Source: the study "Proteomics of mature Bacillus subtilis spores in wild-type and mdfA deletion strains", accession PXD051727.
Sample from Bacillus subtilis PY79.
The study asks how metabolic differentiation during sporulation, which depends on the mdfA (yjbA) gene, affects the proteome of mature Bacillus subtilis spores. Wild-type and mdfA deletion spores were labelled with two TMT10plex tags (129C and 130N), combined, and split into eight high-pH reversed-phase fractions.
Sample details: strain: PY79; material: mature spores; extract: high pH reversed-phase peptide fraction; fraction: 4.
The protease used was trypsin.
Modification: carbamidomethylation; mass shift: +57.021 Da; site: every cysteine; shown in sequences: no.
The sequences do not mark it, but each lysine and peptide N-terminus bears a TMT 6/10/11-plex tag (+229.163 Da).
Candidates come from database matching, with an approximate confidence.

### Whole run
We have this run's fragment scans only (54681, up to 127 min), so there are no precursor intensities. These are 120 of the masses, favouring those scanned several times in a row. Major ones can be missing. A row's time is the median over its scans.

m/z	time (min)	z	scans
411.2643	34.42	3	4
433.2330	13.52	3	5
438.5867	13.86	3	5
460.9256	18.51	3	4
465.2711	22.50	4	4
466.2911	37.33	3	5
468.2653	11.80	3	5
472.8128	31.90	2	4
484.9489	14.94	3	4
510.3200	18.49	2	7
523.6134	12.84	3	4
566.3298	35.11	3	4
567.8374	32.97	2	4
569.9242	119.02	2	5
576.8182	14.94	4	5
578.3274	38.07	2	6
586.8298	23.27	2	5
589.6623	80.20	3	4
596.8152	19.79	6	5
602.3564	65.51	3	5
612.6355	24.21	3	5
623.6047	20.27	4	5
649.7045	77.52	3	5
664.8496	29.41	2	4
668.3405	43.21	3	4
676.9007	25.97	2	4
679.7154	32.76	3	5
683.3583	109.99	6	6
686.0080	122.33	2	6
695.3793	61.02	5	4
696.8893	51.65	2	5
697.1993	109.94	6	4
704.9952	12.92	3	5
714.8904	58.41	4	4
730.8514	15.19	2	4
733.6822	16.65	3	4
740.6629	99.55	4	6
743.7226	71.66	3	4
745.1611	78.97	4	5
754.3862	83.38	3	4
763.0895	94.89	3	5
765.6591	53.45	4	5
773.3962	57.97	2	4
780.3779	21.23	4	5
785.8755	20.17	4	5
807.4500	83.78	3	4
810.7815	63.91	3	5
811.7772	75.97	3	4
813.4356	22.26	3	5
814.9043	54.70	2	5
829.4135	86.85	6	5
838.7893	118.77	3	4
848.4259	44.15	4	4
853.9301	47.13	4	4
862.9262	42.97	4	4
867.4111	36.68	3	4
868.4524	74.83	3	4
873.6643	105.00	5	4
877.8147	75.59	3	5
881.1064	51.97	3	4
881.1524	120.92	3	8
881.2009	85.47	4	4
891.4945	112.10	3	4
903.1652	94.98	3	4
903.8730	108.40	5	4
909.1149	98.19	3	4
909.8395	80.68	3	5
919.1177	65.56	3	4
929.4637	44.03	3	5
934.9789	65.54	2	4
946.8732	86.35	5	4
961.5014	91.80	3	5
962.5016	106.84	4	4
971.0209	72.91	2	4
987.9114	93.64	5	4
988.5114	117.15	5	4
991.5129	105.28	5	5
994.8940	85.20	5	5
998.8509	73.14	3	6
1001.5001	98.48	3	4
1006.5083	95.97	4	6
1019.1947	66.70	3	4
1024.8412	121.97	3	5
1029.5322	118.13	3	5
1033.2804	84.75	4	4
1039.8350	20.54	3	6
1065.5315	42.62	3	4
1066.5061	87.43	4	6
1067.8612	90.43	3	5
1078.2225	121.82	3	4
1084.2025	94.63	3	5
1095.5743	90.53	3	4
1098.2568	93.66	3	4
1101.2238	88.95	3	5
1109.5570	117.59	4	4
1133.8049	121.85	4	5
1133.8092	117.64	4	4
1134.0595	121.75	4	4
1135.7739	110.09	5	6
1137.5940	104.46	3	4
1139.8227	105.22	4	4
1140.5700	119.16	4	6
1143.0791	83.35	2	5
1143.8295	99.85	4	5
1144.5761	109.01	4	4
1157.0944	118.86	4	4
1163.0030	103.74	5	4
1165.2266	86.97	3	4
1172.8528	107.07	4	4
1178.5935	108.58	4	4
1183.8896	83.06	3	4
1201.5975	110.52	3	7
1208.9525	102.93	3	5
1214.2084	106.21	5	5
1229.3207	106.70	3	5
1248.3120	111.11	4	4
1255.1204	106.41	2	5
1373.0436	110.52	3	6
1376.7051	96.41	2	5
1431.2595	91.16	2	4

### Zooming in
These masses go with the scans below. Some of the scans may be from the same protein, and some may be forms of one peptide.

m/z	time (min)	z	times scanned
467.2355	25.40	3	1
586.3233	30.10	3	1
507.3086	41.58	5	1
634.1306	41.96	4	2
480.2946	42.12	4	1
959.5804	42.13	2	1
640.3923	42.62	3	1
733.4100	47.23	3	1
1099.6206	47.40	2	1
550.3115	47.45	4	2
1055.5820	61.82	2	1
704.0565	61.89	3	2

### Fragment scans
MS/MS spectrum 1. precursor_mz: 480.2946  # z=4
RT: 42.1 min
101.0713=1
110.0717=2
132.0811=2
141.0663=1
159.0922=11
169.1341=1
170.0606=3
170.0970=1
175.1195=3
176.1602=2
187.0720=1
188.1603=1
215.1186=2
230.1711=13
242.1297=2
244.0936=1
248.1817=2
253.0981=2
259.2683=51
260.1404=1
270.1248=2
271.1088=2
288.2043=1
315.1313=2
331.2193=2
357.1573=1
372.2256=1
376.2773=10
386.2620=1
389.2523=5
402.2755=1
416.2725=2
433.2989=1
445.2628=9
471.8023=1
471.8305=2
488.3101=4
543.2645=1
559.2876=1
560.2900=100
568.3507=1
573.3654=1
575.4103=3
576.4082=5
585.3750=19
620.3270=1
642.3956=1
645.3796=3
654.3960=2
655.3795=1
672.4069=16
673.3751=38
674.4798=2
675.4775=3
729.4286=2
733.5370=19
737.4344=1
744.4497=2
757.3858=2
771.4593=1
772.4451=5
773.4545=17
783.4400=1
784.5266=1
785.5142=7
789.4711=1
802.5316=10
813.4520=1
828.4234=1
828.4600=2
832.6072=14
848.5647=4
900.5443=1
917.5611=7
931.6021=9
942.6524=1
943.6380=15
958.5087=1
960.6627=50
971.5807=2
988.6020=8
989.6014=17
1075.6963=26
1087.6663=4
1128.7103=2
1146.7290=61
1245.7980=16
Sequence: TNDLVADQVKK
Probability: 0.99
Also possible: none close
Protein: Triosephosphate isomerase (tpiA, P27876)
Peak identities:
immonium Q: 101.0713
internal AD: 187.0720
cleaved tag: 230.1711
internal DQ: 244.0936
internal ADQ: 315.1313
b1: 331.2193
y1: 376.2773
b2: 445.2628
b3-NH3: 543.2645
b3: 560.2900
a4: 645.3796
b4: 673.3751
y2: 733.5370
a5: 744.4497
b5: 772.4451
y3: 832.6072
y4-H2O: 942.6524
y4-NH3: 943.6380
b7: 958.5087
y4: 960.6627
y5: 1075.6963
y6-H2O: 1128.7103
y6: 1146.7290
y7: 1245.7980

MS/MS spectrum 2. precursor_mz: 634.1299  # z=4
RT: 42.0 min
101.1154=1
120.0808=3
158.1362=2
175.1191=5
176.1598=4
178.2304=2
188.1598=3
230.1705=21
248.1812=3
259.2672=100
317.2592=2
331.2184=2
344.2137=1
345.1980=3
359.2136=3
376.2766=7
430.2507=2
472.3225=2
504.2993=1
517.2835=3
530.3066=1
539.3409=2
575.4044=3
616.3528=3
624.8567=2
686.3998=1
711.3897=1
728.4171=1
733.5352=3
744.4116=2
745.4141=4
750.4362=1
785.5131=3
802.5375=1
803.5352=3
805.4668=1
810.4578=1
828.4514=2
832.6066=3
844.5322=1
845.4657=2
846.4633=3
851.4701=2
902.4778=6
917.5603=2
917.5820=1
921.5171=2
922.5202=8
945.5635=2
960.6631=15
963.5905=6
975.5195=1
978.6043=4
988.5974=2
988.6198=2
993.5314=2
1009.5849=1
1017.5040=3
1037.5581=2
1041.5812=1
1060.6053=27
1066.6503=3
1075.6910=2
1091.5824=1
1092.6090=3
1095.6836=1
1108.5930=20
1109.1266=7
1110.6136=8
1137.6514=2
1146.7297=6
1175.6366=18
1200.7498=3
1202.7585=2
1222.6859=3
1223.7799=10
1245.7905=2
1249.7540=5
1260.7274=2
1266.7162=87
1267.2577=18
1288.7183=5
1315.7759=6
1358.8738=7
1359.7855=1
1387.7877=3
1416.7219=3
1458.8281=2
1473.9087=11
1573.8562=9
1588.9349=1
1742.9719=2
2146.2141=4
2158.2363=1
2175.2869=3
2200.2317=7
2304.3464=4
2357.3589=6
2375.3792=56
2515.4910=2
Relative to scan 1, the neutral mass is about 615.34 Da heavier. The peaks in common include that scan's y1, y2, y3, y4, y5, y6 and y7. Shifted by that mass: that scan's b2 to 1060.6053 (b6 here), b3 to 1175.6366 (b7 here), b4 to 1288.7183 (b8 here), b5 to 1387.7877 (b9 here), b7 to 1573.8562 (b11 here).
Sequence: EAGKTN[Deamidated]DLVADQVKK
Probability: 0.99
Also possible: none close
Protein: Triosephosphate isomerase (tpiA, P27876)
Peak identities:
cleaved tag: 230.1705
a1: 331.2184
b1: 359.2136
y1: 376.2766
b2: 430.2507
y4-NH3^2+: 472.3225
y2: 733.5352
y3: 832.6066
b4: 844.5322
y4: 960.6631
b6: 1060.6053
y5: 1075.6910
y6: 1146.7297
b7: 1175.6366
y7: 1245.7905
a8: 1260.7274
p^2+: 1267.2577
b8: 1288.7183
y8: 1358.8738
a9: 1359.7855
b9: 1387.7877
b10: 1458.8281
y9: 1473.9087
b11: 1573.8562
y10: 1588.9349
b14: 2158.2363
y14: 2175.2869

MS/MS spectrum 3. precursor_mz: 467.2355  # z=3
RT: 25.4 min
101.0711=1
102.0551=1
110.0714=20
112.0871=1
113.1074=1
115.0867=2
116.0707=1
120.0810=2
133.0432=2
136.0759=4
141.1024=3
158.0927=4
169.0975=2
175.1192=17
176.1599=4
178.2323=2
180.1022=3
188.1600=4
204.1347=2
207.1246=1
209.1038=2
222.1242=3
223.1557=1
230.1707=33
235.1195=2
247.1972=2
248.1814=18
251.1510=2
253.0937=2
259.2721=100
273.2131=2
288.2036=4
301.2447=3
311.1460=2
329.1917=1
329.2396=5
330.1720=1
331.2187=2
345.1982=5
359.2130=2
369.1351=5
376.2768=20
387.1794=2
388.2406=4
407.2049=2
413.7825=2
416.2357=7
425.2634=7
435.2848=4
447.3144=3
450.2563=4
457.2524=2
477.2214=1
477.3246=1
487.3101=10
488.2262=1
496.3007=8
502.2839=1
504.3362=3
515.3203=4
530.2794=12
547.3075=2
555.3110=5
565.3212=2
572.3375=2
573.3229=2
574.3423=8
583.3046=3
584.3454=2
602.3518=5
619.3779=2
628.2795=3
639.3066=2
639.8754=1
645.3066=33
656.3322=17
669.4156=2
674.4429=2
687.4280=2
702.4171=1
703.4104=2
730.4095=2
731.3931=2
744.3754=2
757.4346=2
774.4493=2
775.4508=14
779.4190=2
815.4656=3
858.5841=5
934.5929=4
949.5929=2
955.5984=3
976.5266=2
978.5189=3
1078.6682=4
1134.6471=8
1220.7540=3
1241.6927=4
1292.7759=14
Sequence: DANDVCAHIR
Probability: 0.99
Also possible: none close
Protein: Triosephosphate isomerase (tpiA, P27876)
Peak identities:
immonium H: 110.0714
immonium R-NH3: 112.0871
immonium C(cam): 133.0432
y1-NH3: 158.0927
y1: 175.1192
cleaved tag: 230.1707
y2: 288.2036
b1: 345.1982
internal CAH: 369.1351
a2: 388.2406
b2: 416.2357
y3: 425.2634
y4: 496.3007
a3: 502.2839
b3: 530.2794
b4-NH3: 628.2795
y5-NH3: 639.3066
b4: 645.3066
y5: 656.3322
b5: 744.3754

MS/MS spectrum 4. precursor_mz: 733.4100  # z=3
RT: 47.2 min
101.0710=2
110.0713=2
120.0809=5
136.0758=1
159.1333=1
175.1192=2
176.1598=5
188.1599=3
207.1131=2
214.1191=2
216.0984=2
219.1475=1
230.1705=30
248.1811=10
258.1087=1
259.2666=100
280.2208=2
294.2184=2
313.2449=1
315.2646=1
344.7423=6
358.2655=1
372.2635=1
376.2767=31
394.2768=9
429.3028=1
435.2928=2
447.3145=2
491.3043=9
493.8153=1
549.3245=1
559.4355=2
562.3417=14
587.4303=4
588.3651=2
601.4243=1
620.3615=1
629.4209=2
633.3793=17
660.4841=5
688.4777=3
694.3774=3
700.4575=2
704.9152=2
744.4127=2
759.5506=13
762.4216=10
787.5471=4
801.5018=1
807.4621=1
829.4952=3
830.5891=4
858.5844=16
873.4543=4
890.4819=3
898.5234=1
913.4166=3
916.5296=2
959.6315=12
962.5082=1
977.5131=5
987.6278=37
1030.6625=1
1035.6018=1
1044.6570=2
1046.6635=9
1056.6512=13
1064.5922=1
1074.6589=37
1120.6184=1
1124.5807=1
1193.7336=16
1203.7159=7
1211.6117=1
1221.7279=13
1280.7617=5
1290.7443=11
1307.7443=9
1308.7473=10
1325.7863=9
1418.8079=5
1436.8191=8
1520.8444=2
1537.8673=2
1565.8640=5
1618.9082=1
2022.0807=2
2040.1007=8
Sequence: KTVAESFSQEAADK
Probability: 0.90
Also possible: none close
Protein: Triosephosphate isomerase (tpiA, P27876)
Peak identities:
immonium Q: 101.0710
immonium F: 120.0809
internal SQ: 216.0984
cleaved tag: 230.1705
internal QE: 258.1087
b1^2+: 294.2184
b2^2+: 344.7423
y1-H2O: 358.2655
y1: 376.2767
b3^2+: 394.2768
y2: 491.3043
a1: 559.4355
y3: 562.3417
b1: 587.4303
y4: 633.3793
a2: 660.4841
b2: 688.4777
y5-H2O: 744.4127
a3: 759.5506
y5: 762.4216
b3: 787.5471
a4: 830.5891
b4: 858.5844
y6-NH3: 873.4543
y6: 890.4819
a5: 959.6315
y7: 977.5131
b5: 987.6278
a6: 1046.6635
b6-H2O: 1056.6512
b6: 1074.6589
y8: 1124.5807
a7: 1193.7336
b7-H2O: 1203.7159
y9: 1211.6117
b7: 1221.7279
b8-H2O: 1290.7443
b9-H2O: 1418.8079
b9: 1436.8191
a10: 1537.8673
b10: 1565.8640

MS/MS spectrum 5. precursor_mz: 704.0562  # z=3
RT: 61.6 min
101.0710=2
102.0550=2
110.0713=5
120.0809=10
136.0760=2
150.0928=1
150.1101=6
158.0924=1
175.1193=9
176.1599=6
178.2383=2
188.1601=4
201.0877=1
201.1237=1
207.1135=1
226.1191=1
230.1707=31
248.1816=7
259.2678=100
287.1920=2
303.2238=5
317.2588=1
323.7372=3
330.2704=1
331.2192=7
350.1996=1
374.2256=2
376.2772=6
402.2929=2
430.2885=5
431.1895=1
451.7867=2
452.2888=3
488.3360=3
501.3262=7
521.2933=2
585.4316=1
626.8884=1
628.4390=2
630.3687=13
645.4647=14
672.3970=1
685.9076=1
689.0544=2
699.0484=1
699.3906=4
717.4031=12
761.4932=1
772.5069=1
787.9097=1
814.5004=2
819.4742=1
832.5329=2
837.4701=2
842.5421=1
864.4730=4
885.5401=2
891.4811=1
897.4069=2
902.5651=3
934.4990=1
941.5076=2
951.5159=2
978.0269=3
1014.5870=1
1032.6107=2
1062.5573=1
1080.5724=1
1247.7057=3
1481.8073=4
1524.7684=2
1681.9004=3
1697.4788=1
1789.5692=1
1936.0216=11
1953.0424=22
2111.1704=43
Sequence: TVAESFSQEAADKLR
Probability: 0.99
Also possible: none close
Protein: Triosephosphate isomerase (tpiA, P27876)
Peak identities:
immonium Q: 101.0710
immonium E: 102.0550
immonium F: 120.0809
y1-NH3: 158.0924
y1: 175.1193
cleaved tag: 230.1707
a1: 303.2238
b1: 331.2192
a2: 402.2929
b2: 430.2885
y6^2+: 451.7867
b3: 501.3262
y3-NH3: 628.4390
b4: 630.3687
y3: 645.4647
b5-H2O: 699.3906
b5: 717.4031
y5-NH3: 814.5004
b6: 864.4730
y6-NH3: 885.5401
y6: 902.5651
y7-NH3: 1014.5870

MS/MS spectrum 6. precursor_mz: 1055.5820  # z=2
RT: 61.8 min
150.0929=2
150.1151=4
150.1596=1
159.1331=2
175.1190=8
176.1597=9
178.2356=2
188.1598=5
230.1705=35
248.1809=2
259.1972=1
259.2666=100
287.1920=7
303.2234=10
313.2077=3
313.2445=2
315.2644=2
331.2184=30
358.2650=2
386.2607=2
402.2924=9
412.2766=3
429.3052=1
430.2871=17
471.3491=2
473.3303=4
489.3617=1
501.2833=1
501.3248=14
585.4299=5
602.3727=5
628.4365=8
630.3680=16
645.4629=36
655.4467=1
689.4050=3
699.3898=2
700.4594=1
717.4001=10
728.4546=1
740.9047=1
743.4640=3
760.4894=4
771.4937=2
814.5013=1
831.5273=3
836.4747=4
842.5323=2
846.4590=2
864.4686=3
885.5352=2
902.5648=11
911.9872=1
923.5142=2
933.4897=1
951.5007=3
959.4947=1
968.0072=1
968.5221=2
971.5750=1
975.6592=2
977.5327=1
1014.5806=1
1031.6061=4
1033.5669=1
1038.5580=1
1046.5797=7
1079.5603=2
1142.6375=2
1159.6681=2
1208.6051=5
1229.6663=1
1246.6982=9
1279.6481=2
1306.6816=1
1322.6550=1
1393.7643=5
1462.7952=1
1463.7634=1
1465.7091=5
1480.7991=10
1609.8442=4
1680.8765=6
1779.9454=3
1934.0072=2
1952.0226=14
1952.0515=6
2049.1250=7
Same neutral mass as scan 5, at another charge and at about the same time. Recurring here: scan 5's b2, b3, b4, b5, b6, y1, y3 and y6.
Sequence: TVAESFSQEAADKLR
Probability: 0.99
Also possible: none close
Protein: Triosephosphate isomerase (tpiA, P27876)
Peak identities:
y1: 175.1190
cleaved tag: 230.1705
a1: 303.2234
b1: 331.2184
a2: 402.2924
b2-H2O: 412.2766
b2: 430.2871
internal KL: 471.3491
a3: 473.3303
b3: 501.3248
a4: 602.3727
y3-NH3: 628.4365
b4: 630.3680
y3: 645.4629
a5: 689.4050
b5-H2O: 699.3898
b5: 717.4001
y11^2+: 740.9047
y4-NH3: 743.4640
y4: 760.4894
y5-NH3: 814.5013
y5: 831.5273
a6: 836.4747
b6-H2O: 846.4590
b6: 864.4686
y6-NH3: 885.5352
y6: 902.5648
b13^2+: 911.9872
b7-H2O: 933.4897
b7: 951.5007
b14^2+: 968.5221
y7-NH3: 1014.5806
y7: 1031.6061
p-H2O^2+: 1046.5797
b8: 1079.5603
y8-NH3: 1142.6375
y8: 1159.6681
b9: 1208.6051
y9-NH3: 1229.6663
y9: 1246.6982
b10: 1279.6481
y10: 1393.7643
y11-H2O: 1462.7952
y11-NH3: 1463.7634
b12: 1465.7091
y11: 1480.7991
y12: 1609.8442
y13: 1680.8765
y14: 1779.9454

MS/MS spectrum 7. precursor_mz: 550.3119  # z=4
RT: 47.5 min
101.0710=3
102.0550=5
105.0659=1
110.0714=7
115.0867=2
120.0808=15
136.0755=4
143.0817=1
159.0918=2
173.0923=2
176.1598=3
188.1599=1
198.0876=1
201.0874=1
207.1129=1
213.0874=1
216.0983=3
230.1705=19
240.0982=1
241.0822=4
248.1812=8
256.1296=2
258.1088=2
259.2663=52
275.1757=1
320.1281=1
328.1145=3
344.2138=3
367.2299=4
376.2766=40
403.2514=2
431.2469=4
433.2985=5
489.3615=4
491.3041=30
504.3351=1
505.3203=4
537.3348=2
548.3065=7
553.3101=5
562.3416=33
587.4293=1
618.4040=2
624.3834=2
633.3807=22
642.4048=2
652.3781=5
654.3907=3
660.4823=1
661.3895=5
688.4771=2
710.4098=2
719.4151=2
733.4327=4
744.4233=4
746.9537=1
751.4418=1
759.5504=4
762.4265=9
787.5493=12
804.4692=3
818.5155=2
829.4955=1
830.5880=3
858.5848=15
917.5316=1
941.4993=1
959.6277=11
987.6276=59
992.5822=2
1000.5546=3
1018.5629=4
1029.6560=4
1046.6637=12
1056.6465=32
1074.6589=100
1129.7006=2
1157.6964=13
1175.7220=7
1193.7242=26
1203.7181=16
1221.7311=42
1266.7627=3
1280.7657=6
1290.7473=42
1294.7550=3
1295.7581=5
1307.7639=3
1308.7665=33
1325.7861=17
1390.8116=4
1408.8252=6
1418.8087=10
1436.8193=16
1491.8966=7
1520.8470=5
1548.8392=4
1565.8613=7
Same neutral mass as scan 4, in a different charge state and at about the same time. Shared peaks include that scan's b7, b9, b10, y1, y2, y3, y4 and y5.
Sequence: KTVAESFSQEAADK
Probability: 0.99
Also possible: none close
Protein: Triosephosphate isomerase (tpiA, P27876)
Peak identities:
immonium Q: 101.0710
immonium E: 102.0550
internal AA-CO: 115.0867
immonium F: 120.0808
internal AA: 143.0817
internal AE-CO: 173.0923
internal SQ-H2O: 198.0876
internal AE: 201.0874
internal SQ: 216.0983
cleaved tag: 230.1705
internal QE-H2O: 240.0982
internal QE: 258.1088
y1: 376.2766
y2: 491.3041
y3: 562.3416
b1: 587.4293
y4: 633.3807
a2: 660.4823
b2: 688.4771
a3: 759.5504
y5: 762.4265
b3: 787.5493
a4: 830.5880
b4: 858.5848
a5: 959.6277
b5: 987.6276
a6: 1046.6637
b6-H2O: 1056.6465
b6: 1074.6589
b7-H2O: 1203.7181
b7: 1221.7311
a8: 1280.7657
b8-H2O: 1290.7473
b8: 1308.7665
a9: 1408.8252
b9-H2O: 1418.8087
b9: 1436.8193
b10-NH3: 1548.8392
b10: 1565.8613

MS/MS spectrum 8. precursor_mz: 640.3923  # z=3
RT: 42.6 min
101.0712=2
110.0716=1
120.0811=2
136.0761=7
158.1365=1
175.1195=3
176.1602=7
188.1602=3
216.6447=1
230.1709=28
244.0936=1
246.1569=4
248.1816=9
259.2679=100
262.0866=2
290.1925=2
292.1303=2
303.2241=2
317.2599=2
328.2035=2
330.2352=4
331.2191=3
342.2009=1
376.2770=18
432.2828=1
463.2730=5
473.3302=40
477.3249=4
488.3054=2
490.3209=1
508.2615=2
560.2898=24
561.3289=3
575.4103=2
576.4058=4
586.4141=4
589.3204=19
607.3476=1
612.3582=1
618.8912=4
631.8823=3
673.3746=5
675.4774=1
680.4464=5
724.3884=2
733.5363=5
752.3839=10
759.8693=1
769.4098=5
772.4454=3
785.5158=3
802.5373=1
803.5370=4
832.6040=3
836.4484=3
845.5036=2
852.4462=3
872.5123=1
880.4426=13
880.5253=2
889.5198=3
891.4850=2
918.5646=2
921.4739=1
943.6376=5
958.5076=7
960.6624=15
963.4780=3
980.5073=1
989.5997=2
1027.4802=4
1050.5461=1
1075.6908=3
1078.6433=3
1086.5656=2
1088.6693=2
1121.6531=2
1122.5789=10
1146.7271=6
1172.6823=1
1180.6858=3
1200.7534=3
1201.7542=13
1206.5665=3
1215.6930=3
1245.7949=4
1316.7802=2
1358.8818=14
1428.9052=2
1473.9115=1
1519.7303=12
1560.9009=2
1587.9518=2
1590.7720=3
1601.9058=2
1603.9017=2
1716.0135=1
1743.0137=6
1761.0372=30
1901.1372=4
Sequence: TNDLVADQVKK via the M+1 peak
Probability: 0.99
Also possible: none close
Protein: Triosephosphate isomerase (tpiA, P27876)
Peak identities:
immonium Q: 101.0712
cleaved tag: 230.1709
a1: 303.2241
b1: 331.2191
y1: 376.2770
b3: 560.2898
b4: 673.3746
y2: 733.5363
b5: 772.4454
y3: 832.6040
y4-NH3: 943.6376
b7: 958.5076
y4: 960.6624
y5: 1075.6908
b8: 1086.5656
y6: 1146.7271
y7: 1245.7949
y8: 1358.8818
y9: 1473.9115
y10: 1587.9518

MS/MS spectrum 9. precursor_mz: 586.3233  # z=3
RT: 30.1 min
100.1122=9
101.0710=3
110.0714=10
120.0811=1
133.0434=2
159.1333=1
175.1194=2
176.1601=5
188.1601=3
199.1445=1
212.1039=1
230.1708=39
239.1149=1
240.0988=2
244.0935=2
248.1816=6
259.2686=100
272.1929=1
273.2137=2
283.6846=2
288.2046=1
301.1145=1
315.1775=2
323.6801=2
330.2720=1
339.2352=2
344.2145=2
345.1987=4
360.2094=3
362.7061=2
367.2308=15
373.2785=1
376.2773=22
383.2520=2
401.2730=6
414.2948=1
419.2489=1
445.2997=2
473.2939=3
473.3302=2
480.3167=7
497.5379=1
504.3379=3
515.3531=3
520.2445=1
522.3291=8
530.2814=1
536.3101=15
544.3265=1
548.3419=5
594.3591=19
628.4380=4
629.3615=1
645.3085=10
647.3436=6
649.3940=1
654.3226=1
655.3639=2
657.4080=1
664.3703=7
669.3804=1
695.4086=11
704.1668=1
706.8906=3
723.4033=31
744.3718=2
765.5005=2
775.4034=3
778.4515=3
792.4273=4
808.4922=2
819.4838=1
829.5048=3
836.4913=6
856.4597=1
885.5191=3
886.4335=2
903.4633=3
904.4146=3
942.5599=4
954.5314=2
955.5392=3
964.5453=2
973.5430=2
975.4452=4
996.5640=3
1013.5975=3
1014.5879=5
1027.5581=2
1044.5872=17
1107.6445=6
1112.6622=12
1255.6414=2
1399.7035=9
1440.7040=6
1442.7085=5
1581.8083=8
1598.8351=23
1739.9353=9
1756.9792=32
Compared with scan 3, this peptide measures about 357.26 Da heavier. The peaks in common include that scan's b1, b3, b4 and b5. Shifted by that mass: that scan's y5 to 1013.5975 (y6 here).
Sequence: DANDVCAHIRK
Probability: 0.90
Also possible: none close
Protein: Triosephosphate isomerase (tpiA, P27876)
Peak identities:
immonium H: 110.0714
immonium C(cam): 133.0434
cleaved tag: 230.1708
b1: 345.1987
y1: 376.2773
y4-NH3^2+: 383.2520
y2-NH3: 515.3531
b3: 530.2814
y3-NH3: 628.4380
b4: 645.3085
y10^2+: 706.8906
b5: 744.3718
y4-NH3: 765.5005
b6: 904.4146
b7: 975.4452
y6-NH3: 996.5640
y6: 1013.5975
y7: 1112.6622
Probably mixed in: HLNELQQQCK/3 at m/z 585.99, with b2 480.3167, y2 536.3101, b3 594.3591, y3 664.3703, b4 723.4033, y4 792.4273, b5 836.4913, b6 964.5453

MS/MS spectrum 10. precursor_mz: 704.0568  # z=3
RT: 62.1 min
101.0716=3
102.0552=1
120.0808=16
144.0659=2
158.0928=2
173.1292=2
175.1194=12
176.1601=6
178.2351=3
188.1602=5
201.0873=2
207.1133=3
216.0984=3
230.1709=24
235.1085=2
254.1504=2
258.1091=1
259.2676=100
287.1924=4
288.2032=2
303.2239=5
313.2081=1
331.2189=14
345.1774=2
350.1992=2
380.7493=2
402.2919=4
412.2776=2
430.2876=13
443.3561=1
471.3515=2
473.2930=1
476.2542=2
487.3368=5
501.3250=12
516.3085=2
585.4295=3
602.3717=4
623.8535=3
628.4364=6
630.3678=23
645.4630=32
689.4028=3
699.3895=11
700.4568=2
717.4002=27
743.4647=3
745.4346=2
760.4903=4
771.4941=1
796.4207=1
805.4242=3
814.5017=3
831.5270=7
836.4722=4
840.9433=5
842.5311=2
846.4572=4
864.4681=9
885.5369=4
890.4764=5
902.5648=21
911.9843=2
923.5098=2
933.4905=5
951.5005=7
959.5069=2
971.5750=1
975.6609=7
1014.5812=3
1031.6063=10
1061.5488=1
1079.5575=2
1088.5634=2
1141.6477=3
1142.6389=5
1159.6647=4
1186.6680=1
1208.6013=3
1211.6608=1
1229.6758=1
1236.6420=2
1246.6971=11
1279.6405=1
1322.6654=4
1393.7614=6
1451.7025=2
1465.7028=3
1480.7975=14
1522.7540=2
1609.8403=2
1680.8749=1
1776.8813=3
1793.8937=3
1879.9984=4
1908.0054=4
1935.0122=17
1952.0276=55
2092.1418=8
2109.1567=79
Same neutral mass as scan 6, in a different charge state and at about the same time. Recurring here: that scan's y6, y7, y8, y9, y10, y11, y12 and y13.
Sequence: TVAESFSQEAADKLR
Probability: 0.99
Also possible: none close
Protein: Triosephosphate isomerase (tpiA, P27876)
Peak identities:
immonium Q: 101.0716
immonium E: 102.0552
immonium F: 120.0808
y1-NH3: 158.0928
y1: 175.1194
internal AE: 201.0873
internal SF-CO: 207.1133
internal SQ: 216.0984
cleaved tag: 230.1709
internal SF: 235.1085
internal QE: 258.1091
y2: 288.2032
a1: 303.2239
b1: 331.2189
y4^2+: 380.7493
a2: 402.2919
b2-H2O: 412.2776
b2: 430.2876
internal KL-CO: 443.3561
internal KL: 471.3515
internal DK: 473.2930
b3: 501.3250
y7^2+: 516.3085
a4: 602.3717
y9^2+: 623.8535
y3-NH3: 628.4364
b4: 630.3678
y3: 645.4630
a5: 689.4028
b5-H2O: 699.3895
b5: 717.4002
y4-NH3: 743.4647
y4: 760.4903
y12-H2O^2+: 796.4207
y12^2+: 805.4242
y5-NH3: 814.5017
y5: 831.5270
a6: 836.4722
y13^2+: 840.9433
b6-H2O: 846.4572
b6: 864.4681
y6-NH3: 885.5369
y14^2+: 890.4764
y6: 902.5648
b13^2+: 911.9843
a7: 923.5098
b7-H2O: 933.4905
b7: 951.5005
y7-NH3: 1014.5812
y7: 1031.6063
b8-H2O: 1061.5488
b8: 1079.5575
y8-H2O: 1141.6477
y8-NH3: 1142.6389
y8: 1159.6647
b9: 1208.6013
y9-NH3: 1229.6758
y9: 1246.6971
b10: 1279.6405
y10: 1393.7614
b12: 1465.7028
y11: 1480.7975
y12: 1609.8403
y13: 1680.8749

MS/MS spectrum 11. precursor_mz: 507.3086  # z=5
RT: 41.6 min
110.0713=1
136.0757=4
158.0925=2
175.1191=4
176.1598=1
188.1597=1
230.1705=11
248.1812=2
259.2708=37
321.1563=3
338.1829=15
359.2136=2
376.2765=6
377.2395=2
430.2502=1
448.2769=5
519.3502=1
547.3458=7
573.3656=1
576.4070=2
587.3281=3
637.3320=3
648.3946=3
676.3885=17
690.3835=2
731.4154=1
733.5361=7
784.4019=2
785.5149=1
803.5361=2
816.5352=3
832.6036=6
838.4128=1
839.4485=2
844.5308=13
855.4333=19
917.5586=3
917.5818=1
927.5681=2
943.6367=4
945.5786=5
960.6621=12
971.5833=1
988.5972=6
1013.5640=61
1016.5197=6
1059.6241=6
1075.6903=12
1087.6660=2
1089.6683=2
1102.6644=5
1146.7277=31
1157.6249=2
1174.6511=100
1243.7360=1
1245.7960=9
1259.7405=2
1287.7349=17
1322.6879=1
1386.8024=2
Against scan 2, the neutral mass is about 0.98 Da lighter. The peaks in common include scan 2's b4, y1, y2, y3, y4, y5, y6 and y7. Moved by the same mass: scan 2's b6 to 1059.6241, b7 to 1174.6511, b8 to 1287.7349, b9 to 1386.8024.
Sequence: EAGKTNDLVADQVKK
Probability: 0.99
Also possible: none close
Protein: Triosephosphate isomerase (tpiA, P27876)
Peak identities:
cleaved tag: 230.1705
b1: 359.2136
y1: 376.2765
b2: 430.2502
y2: 733.5361
a4: 816.5352
y3: 832.6036
b4: 844.5308
a5: 917.5818
b5-H2O: 927.5681
y4-NH3: 943.6367
b5: 945.5786
y4: 960.6621
b6: 1059.6241
y5: 1075.6903
y14^2+: 1087.6660
y6: 1146.7277
b7-NH3: 1157.6249
b7: 1174.6511
y7: 1245.7960
a8: 1259.7405
b8: 1287.7349
b9: 1386.8024

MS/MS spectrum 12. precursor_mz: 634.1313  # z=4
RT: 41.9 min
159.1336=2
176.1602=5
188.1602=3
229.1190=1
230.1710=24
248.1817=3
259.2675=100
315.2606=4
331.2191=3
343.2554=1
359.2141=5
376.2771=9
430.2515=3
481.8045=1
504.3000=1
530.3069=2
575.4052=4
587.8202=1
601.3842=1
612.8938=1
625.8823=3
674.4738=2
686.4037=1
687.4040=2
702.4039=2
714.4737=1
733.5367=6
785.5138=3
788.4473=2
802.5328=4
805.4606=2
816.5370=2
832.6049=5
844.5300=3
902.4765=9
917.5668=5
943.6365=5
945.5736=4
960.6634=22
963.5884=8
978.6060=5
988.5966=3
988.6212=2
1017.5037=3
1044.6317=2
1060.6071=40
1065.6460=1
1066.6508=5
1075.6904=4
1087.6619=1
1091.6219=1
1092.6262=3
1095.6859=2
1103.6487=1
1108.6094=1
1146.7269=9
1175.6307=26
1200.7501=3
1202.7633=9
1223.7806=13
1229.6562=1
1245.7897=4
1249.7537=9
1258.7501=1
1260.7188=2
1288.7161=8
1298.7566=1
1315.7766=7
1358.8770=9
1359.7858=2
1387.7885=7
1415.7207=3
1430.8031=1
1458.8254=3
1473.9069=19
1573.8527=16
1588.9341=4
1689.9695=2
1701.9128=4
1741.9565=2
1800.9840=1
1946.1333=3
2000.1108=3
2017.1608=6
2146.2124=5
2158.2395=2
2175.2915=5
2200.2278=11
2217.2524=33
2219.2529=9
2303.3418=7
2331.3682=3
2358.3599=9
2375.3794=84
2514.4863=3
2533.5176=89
Same precursor as scan 2 and at about the same time. The peaks in common include scan 2's y4, y5, y6, y7, y8, y9, y10 and y14.
Sequence: EAGKTN[Deamidated]DLVADQVKK
Probability: 0.99
Also possible: none close
Protein: Triosephosphate isomerase (tpiA, P27876)
Peak identities:
cleaved tag: 230.1710
a1: 331.2191
b1: 359.2141
y1: 376.2771
b2: 430.2515
y2: 733.5367
a4: 816.5370
y3: 832.6049
b4: 844.5300
y4-NH3: 943.6365
b5: 945.5736
y4: 960.6634
b6: 1060.6071
y5: 1075.6904
y6: 1146.7269
b7: 1175.6307
y7: 1245.7897
a8: 1260.7188
b8: 1288.7161
y8: 1358.8770
a9: 1359.7858
b9: 1387.7885
b10: 1458.8254
y9: 1473.9069
b11: 1573.8527
y10: 1588.9341
y11: 1689.9695
b12: 1701.9128
b13: 1800.9840
b14: 2158.2395
y14: 2175.2915
p: 2533.5176

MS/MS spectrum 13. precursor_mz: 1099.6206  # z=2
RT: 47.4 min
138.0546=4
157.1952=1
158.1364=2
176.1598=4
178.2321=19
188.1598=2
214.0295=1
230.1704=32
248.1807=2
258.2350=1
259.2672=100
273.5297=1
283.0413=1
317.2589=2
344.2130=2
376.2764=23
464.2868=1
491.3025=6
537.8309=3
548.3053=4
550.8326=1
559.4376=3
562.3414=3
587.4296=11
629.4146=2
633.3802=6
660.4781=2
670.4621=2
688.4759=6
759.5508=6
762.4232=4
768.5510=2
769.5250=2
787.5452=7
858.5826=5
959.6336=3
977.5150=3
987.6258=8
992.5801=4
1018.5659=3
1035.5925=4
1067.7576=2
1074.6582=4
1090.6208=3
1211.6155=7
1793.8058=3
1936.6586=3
The same neutral mass as scan 7, in a different charge state and at about the same time. The peaks in common include scan 7's b4, b5, b6, y1, y2, y3, y4 and y5.
Sequence: KTVAESFSQEAADK
Probability: 0.99
Also possible: none close
Protein: Triosephosphate isomerase (tpiA, P27876)
Peak identities:
cleaved tag: 230.1704
y1: 376.2764
y2: 491.3025
a1: 559.4376
y3: 562.3414
b1: 587.4296
y4: 633.3802
a2: 660.4781
b2-H2O: 670.4621
b2: 688.4759
a3: 759.5508
y5: 762.4232
b3: 787.5452
b4: 858.5826
a5: 959.6336
y7: 977.5150
b5: 987.6258
b6: 1074.6582
p-H2O^2+: 1090.6208
y9: 1211.6155

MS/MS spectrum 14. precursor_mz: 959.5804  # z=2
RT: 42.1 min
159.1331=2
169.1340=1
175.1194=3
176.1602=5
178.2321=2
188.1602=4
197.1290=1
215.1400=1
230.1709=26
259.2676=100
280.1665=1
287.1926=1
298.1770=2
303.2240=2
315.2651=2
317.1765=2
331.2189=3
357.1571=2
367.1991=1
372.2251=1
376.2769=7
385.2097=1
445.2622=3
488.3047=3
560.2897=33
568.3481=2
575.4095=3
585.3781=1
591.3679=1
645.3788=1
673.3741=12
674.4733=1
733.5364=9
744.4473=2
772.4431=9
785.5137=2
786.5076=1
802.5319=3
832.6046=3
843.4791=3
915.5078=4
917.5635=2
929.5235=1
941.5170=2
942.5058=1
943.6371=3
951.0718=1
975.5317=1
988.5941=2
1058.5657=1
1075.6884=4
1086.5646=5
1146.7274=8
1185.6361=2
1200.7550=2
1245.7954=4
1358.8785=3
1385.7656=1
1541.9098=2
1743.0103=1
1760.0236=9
The same neutral mass as scan 1, at another charge and at about the same time. Recurring here: that scan's b4, b5, y1, y2, y3, y5, y6 and y7.
Sequence: TNDLVADQVKK
Probability: 0.99
Also possible: none close
Protein: Triosephosphate isomerase (tpiA, P27876)
Peak identities:
cleaved tag: 230.1709
a1: 303.2240
b1: 331.2189
y1: 376.2769
b2: 445.2622
b3: 560.2897
a4: 645.3788
b4: 673.3741
y2: 733.5364
a5: 744.4473
b5: 772.4431
y3: 832.6046
b6: 843.4791
y4-NH3: 943.6371
p-NH3^2+: 951.0718
a8: 1058.5657
y5: 1075.6884
b8: 1086.5646
y6: 1146.7274
b9: 1185.6361
y7: 1245.7954
y8: 1358.8785

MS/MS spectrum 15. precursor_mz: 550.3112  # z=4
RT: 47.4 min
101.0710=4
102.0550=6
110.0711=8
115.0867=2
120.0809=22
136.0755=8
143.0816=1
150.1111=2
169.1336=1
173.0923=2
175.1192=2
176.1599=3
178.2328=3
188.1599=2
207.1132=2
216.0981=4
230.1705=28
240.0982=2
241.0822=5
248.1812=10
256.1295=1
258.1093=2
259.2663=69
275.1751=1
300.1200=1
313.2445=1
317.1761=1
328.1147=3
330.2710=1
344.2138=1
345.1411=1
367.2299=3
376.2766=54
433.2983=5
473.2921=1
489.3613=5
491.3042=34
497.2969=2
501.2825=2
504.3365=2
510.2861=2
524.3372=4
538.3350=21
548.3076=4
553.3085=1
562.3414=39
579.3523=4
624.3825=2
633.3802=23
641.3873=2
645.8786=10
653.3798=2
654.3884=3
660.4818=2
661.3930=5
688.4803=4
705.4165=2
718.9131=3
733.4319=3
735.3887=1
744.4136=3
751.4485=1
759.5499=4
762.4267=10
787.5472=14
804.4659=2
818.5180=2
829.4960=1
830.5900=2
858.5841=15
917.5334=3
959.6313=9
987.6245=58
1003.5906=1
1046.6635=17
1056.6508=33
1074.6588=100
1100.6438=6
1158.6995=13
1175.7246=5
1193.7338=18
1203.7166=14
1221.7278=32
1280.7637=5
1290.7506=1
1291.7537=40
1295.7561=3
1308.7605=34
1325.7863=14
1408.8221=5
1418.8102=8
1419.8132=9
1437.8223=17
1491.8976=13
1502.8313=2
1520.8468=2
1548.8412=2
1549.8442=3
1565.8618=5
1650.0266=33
The same precursor as scan 7 and at about the same time. Shared peaks include scan 7's b7, b8, b10, y1, y2, y3, y4 and y5.
Sequence: KTVAESFSQEAADK
Probability: 0.99
Also possible: none close
Protein: Triosephosphate isomerase (tpiA, P27876)
Peak identities:
immonium Q: 101.0710
immonium E: 102.0550
internal AA-CO: 115.0867
immonium F: 120.0809
internal AA: 143.0816
internal SQ: 216.0981
cleaved tag: 230.1705
internal QE-H2O: 240.0982
internal QE: 258.1093
internal SQE: 345.1411
y1: 376.2766
y2-H2O: 473.2921
y2: 491.3042
y3: 562.3414
y4: 633.3802
b8-H2O^2+: 645.8786
a2: 660.4818
b2: 688.4803
b9^2+: 718.9131
y5-H2O: 744.4136
a3: 759.5499
y5: 762.4267
b3: 787.5472
a4: 830.5900
b4: 858.5841
a5: 959.6313
b5: 987.6245
a6: 1046.6635
b6-H2O: 1056.6508
b6: 1074.6588
a7: 1193.7338
b7-H2O: 1203.7166
b7: 1221.7278
a8: 1280.7637
b8-H2O: 1290.7506
b8: 1308.7605
b9-H2O: 1418.8102
b9-H2O iso1: 1419.8132
b10-NH3: 1548.8412
b10-NH3 iso1: 1549.8442
b10: 1565.8618

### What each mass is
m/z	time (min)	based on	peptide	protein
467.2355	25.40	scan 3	DANDVCAHIR	tpiA
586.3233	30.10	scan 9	DANDVCAHIRK	tpiA
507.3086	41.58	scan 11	EAGKTNDLVADQVKK	tpiA
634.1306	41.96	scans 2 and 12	EAGKTN[Deamidated]DLVADQVKK	tpiA
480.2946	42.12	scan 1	TNDLVADQVKK	tpiA
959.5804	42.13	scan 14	TNDLVADQVKK	tpiA
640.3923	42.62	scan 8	TNDLVADQVKK via the M+1 peak	tpiA
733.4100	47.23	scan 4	KTVAESFSQEAADK	tpiA
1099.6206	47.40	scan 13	KTVAESFSQEAADK	tpiA
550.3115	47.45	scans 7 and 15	KTVAESFSQEAADK	tpiA
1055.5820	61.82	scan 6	TVAESFSQEAADKLR	tpiA
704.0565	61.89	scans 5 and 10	TVAESFSQEAADKLR	tpiA

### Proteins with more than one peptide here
- Scans 1, 2, 3, 4, 5, 6, 7, 8, 9, 10, 11, 12, 13, 14 and 15: 6 peptides of Triosephosphate isomerase (tpiA, P27876). These scans cover residues 135-149 and 182-207 of its 253 residues.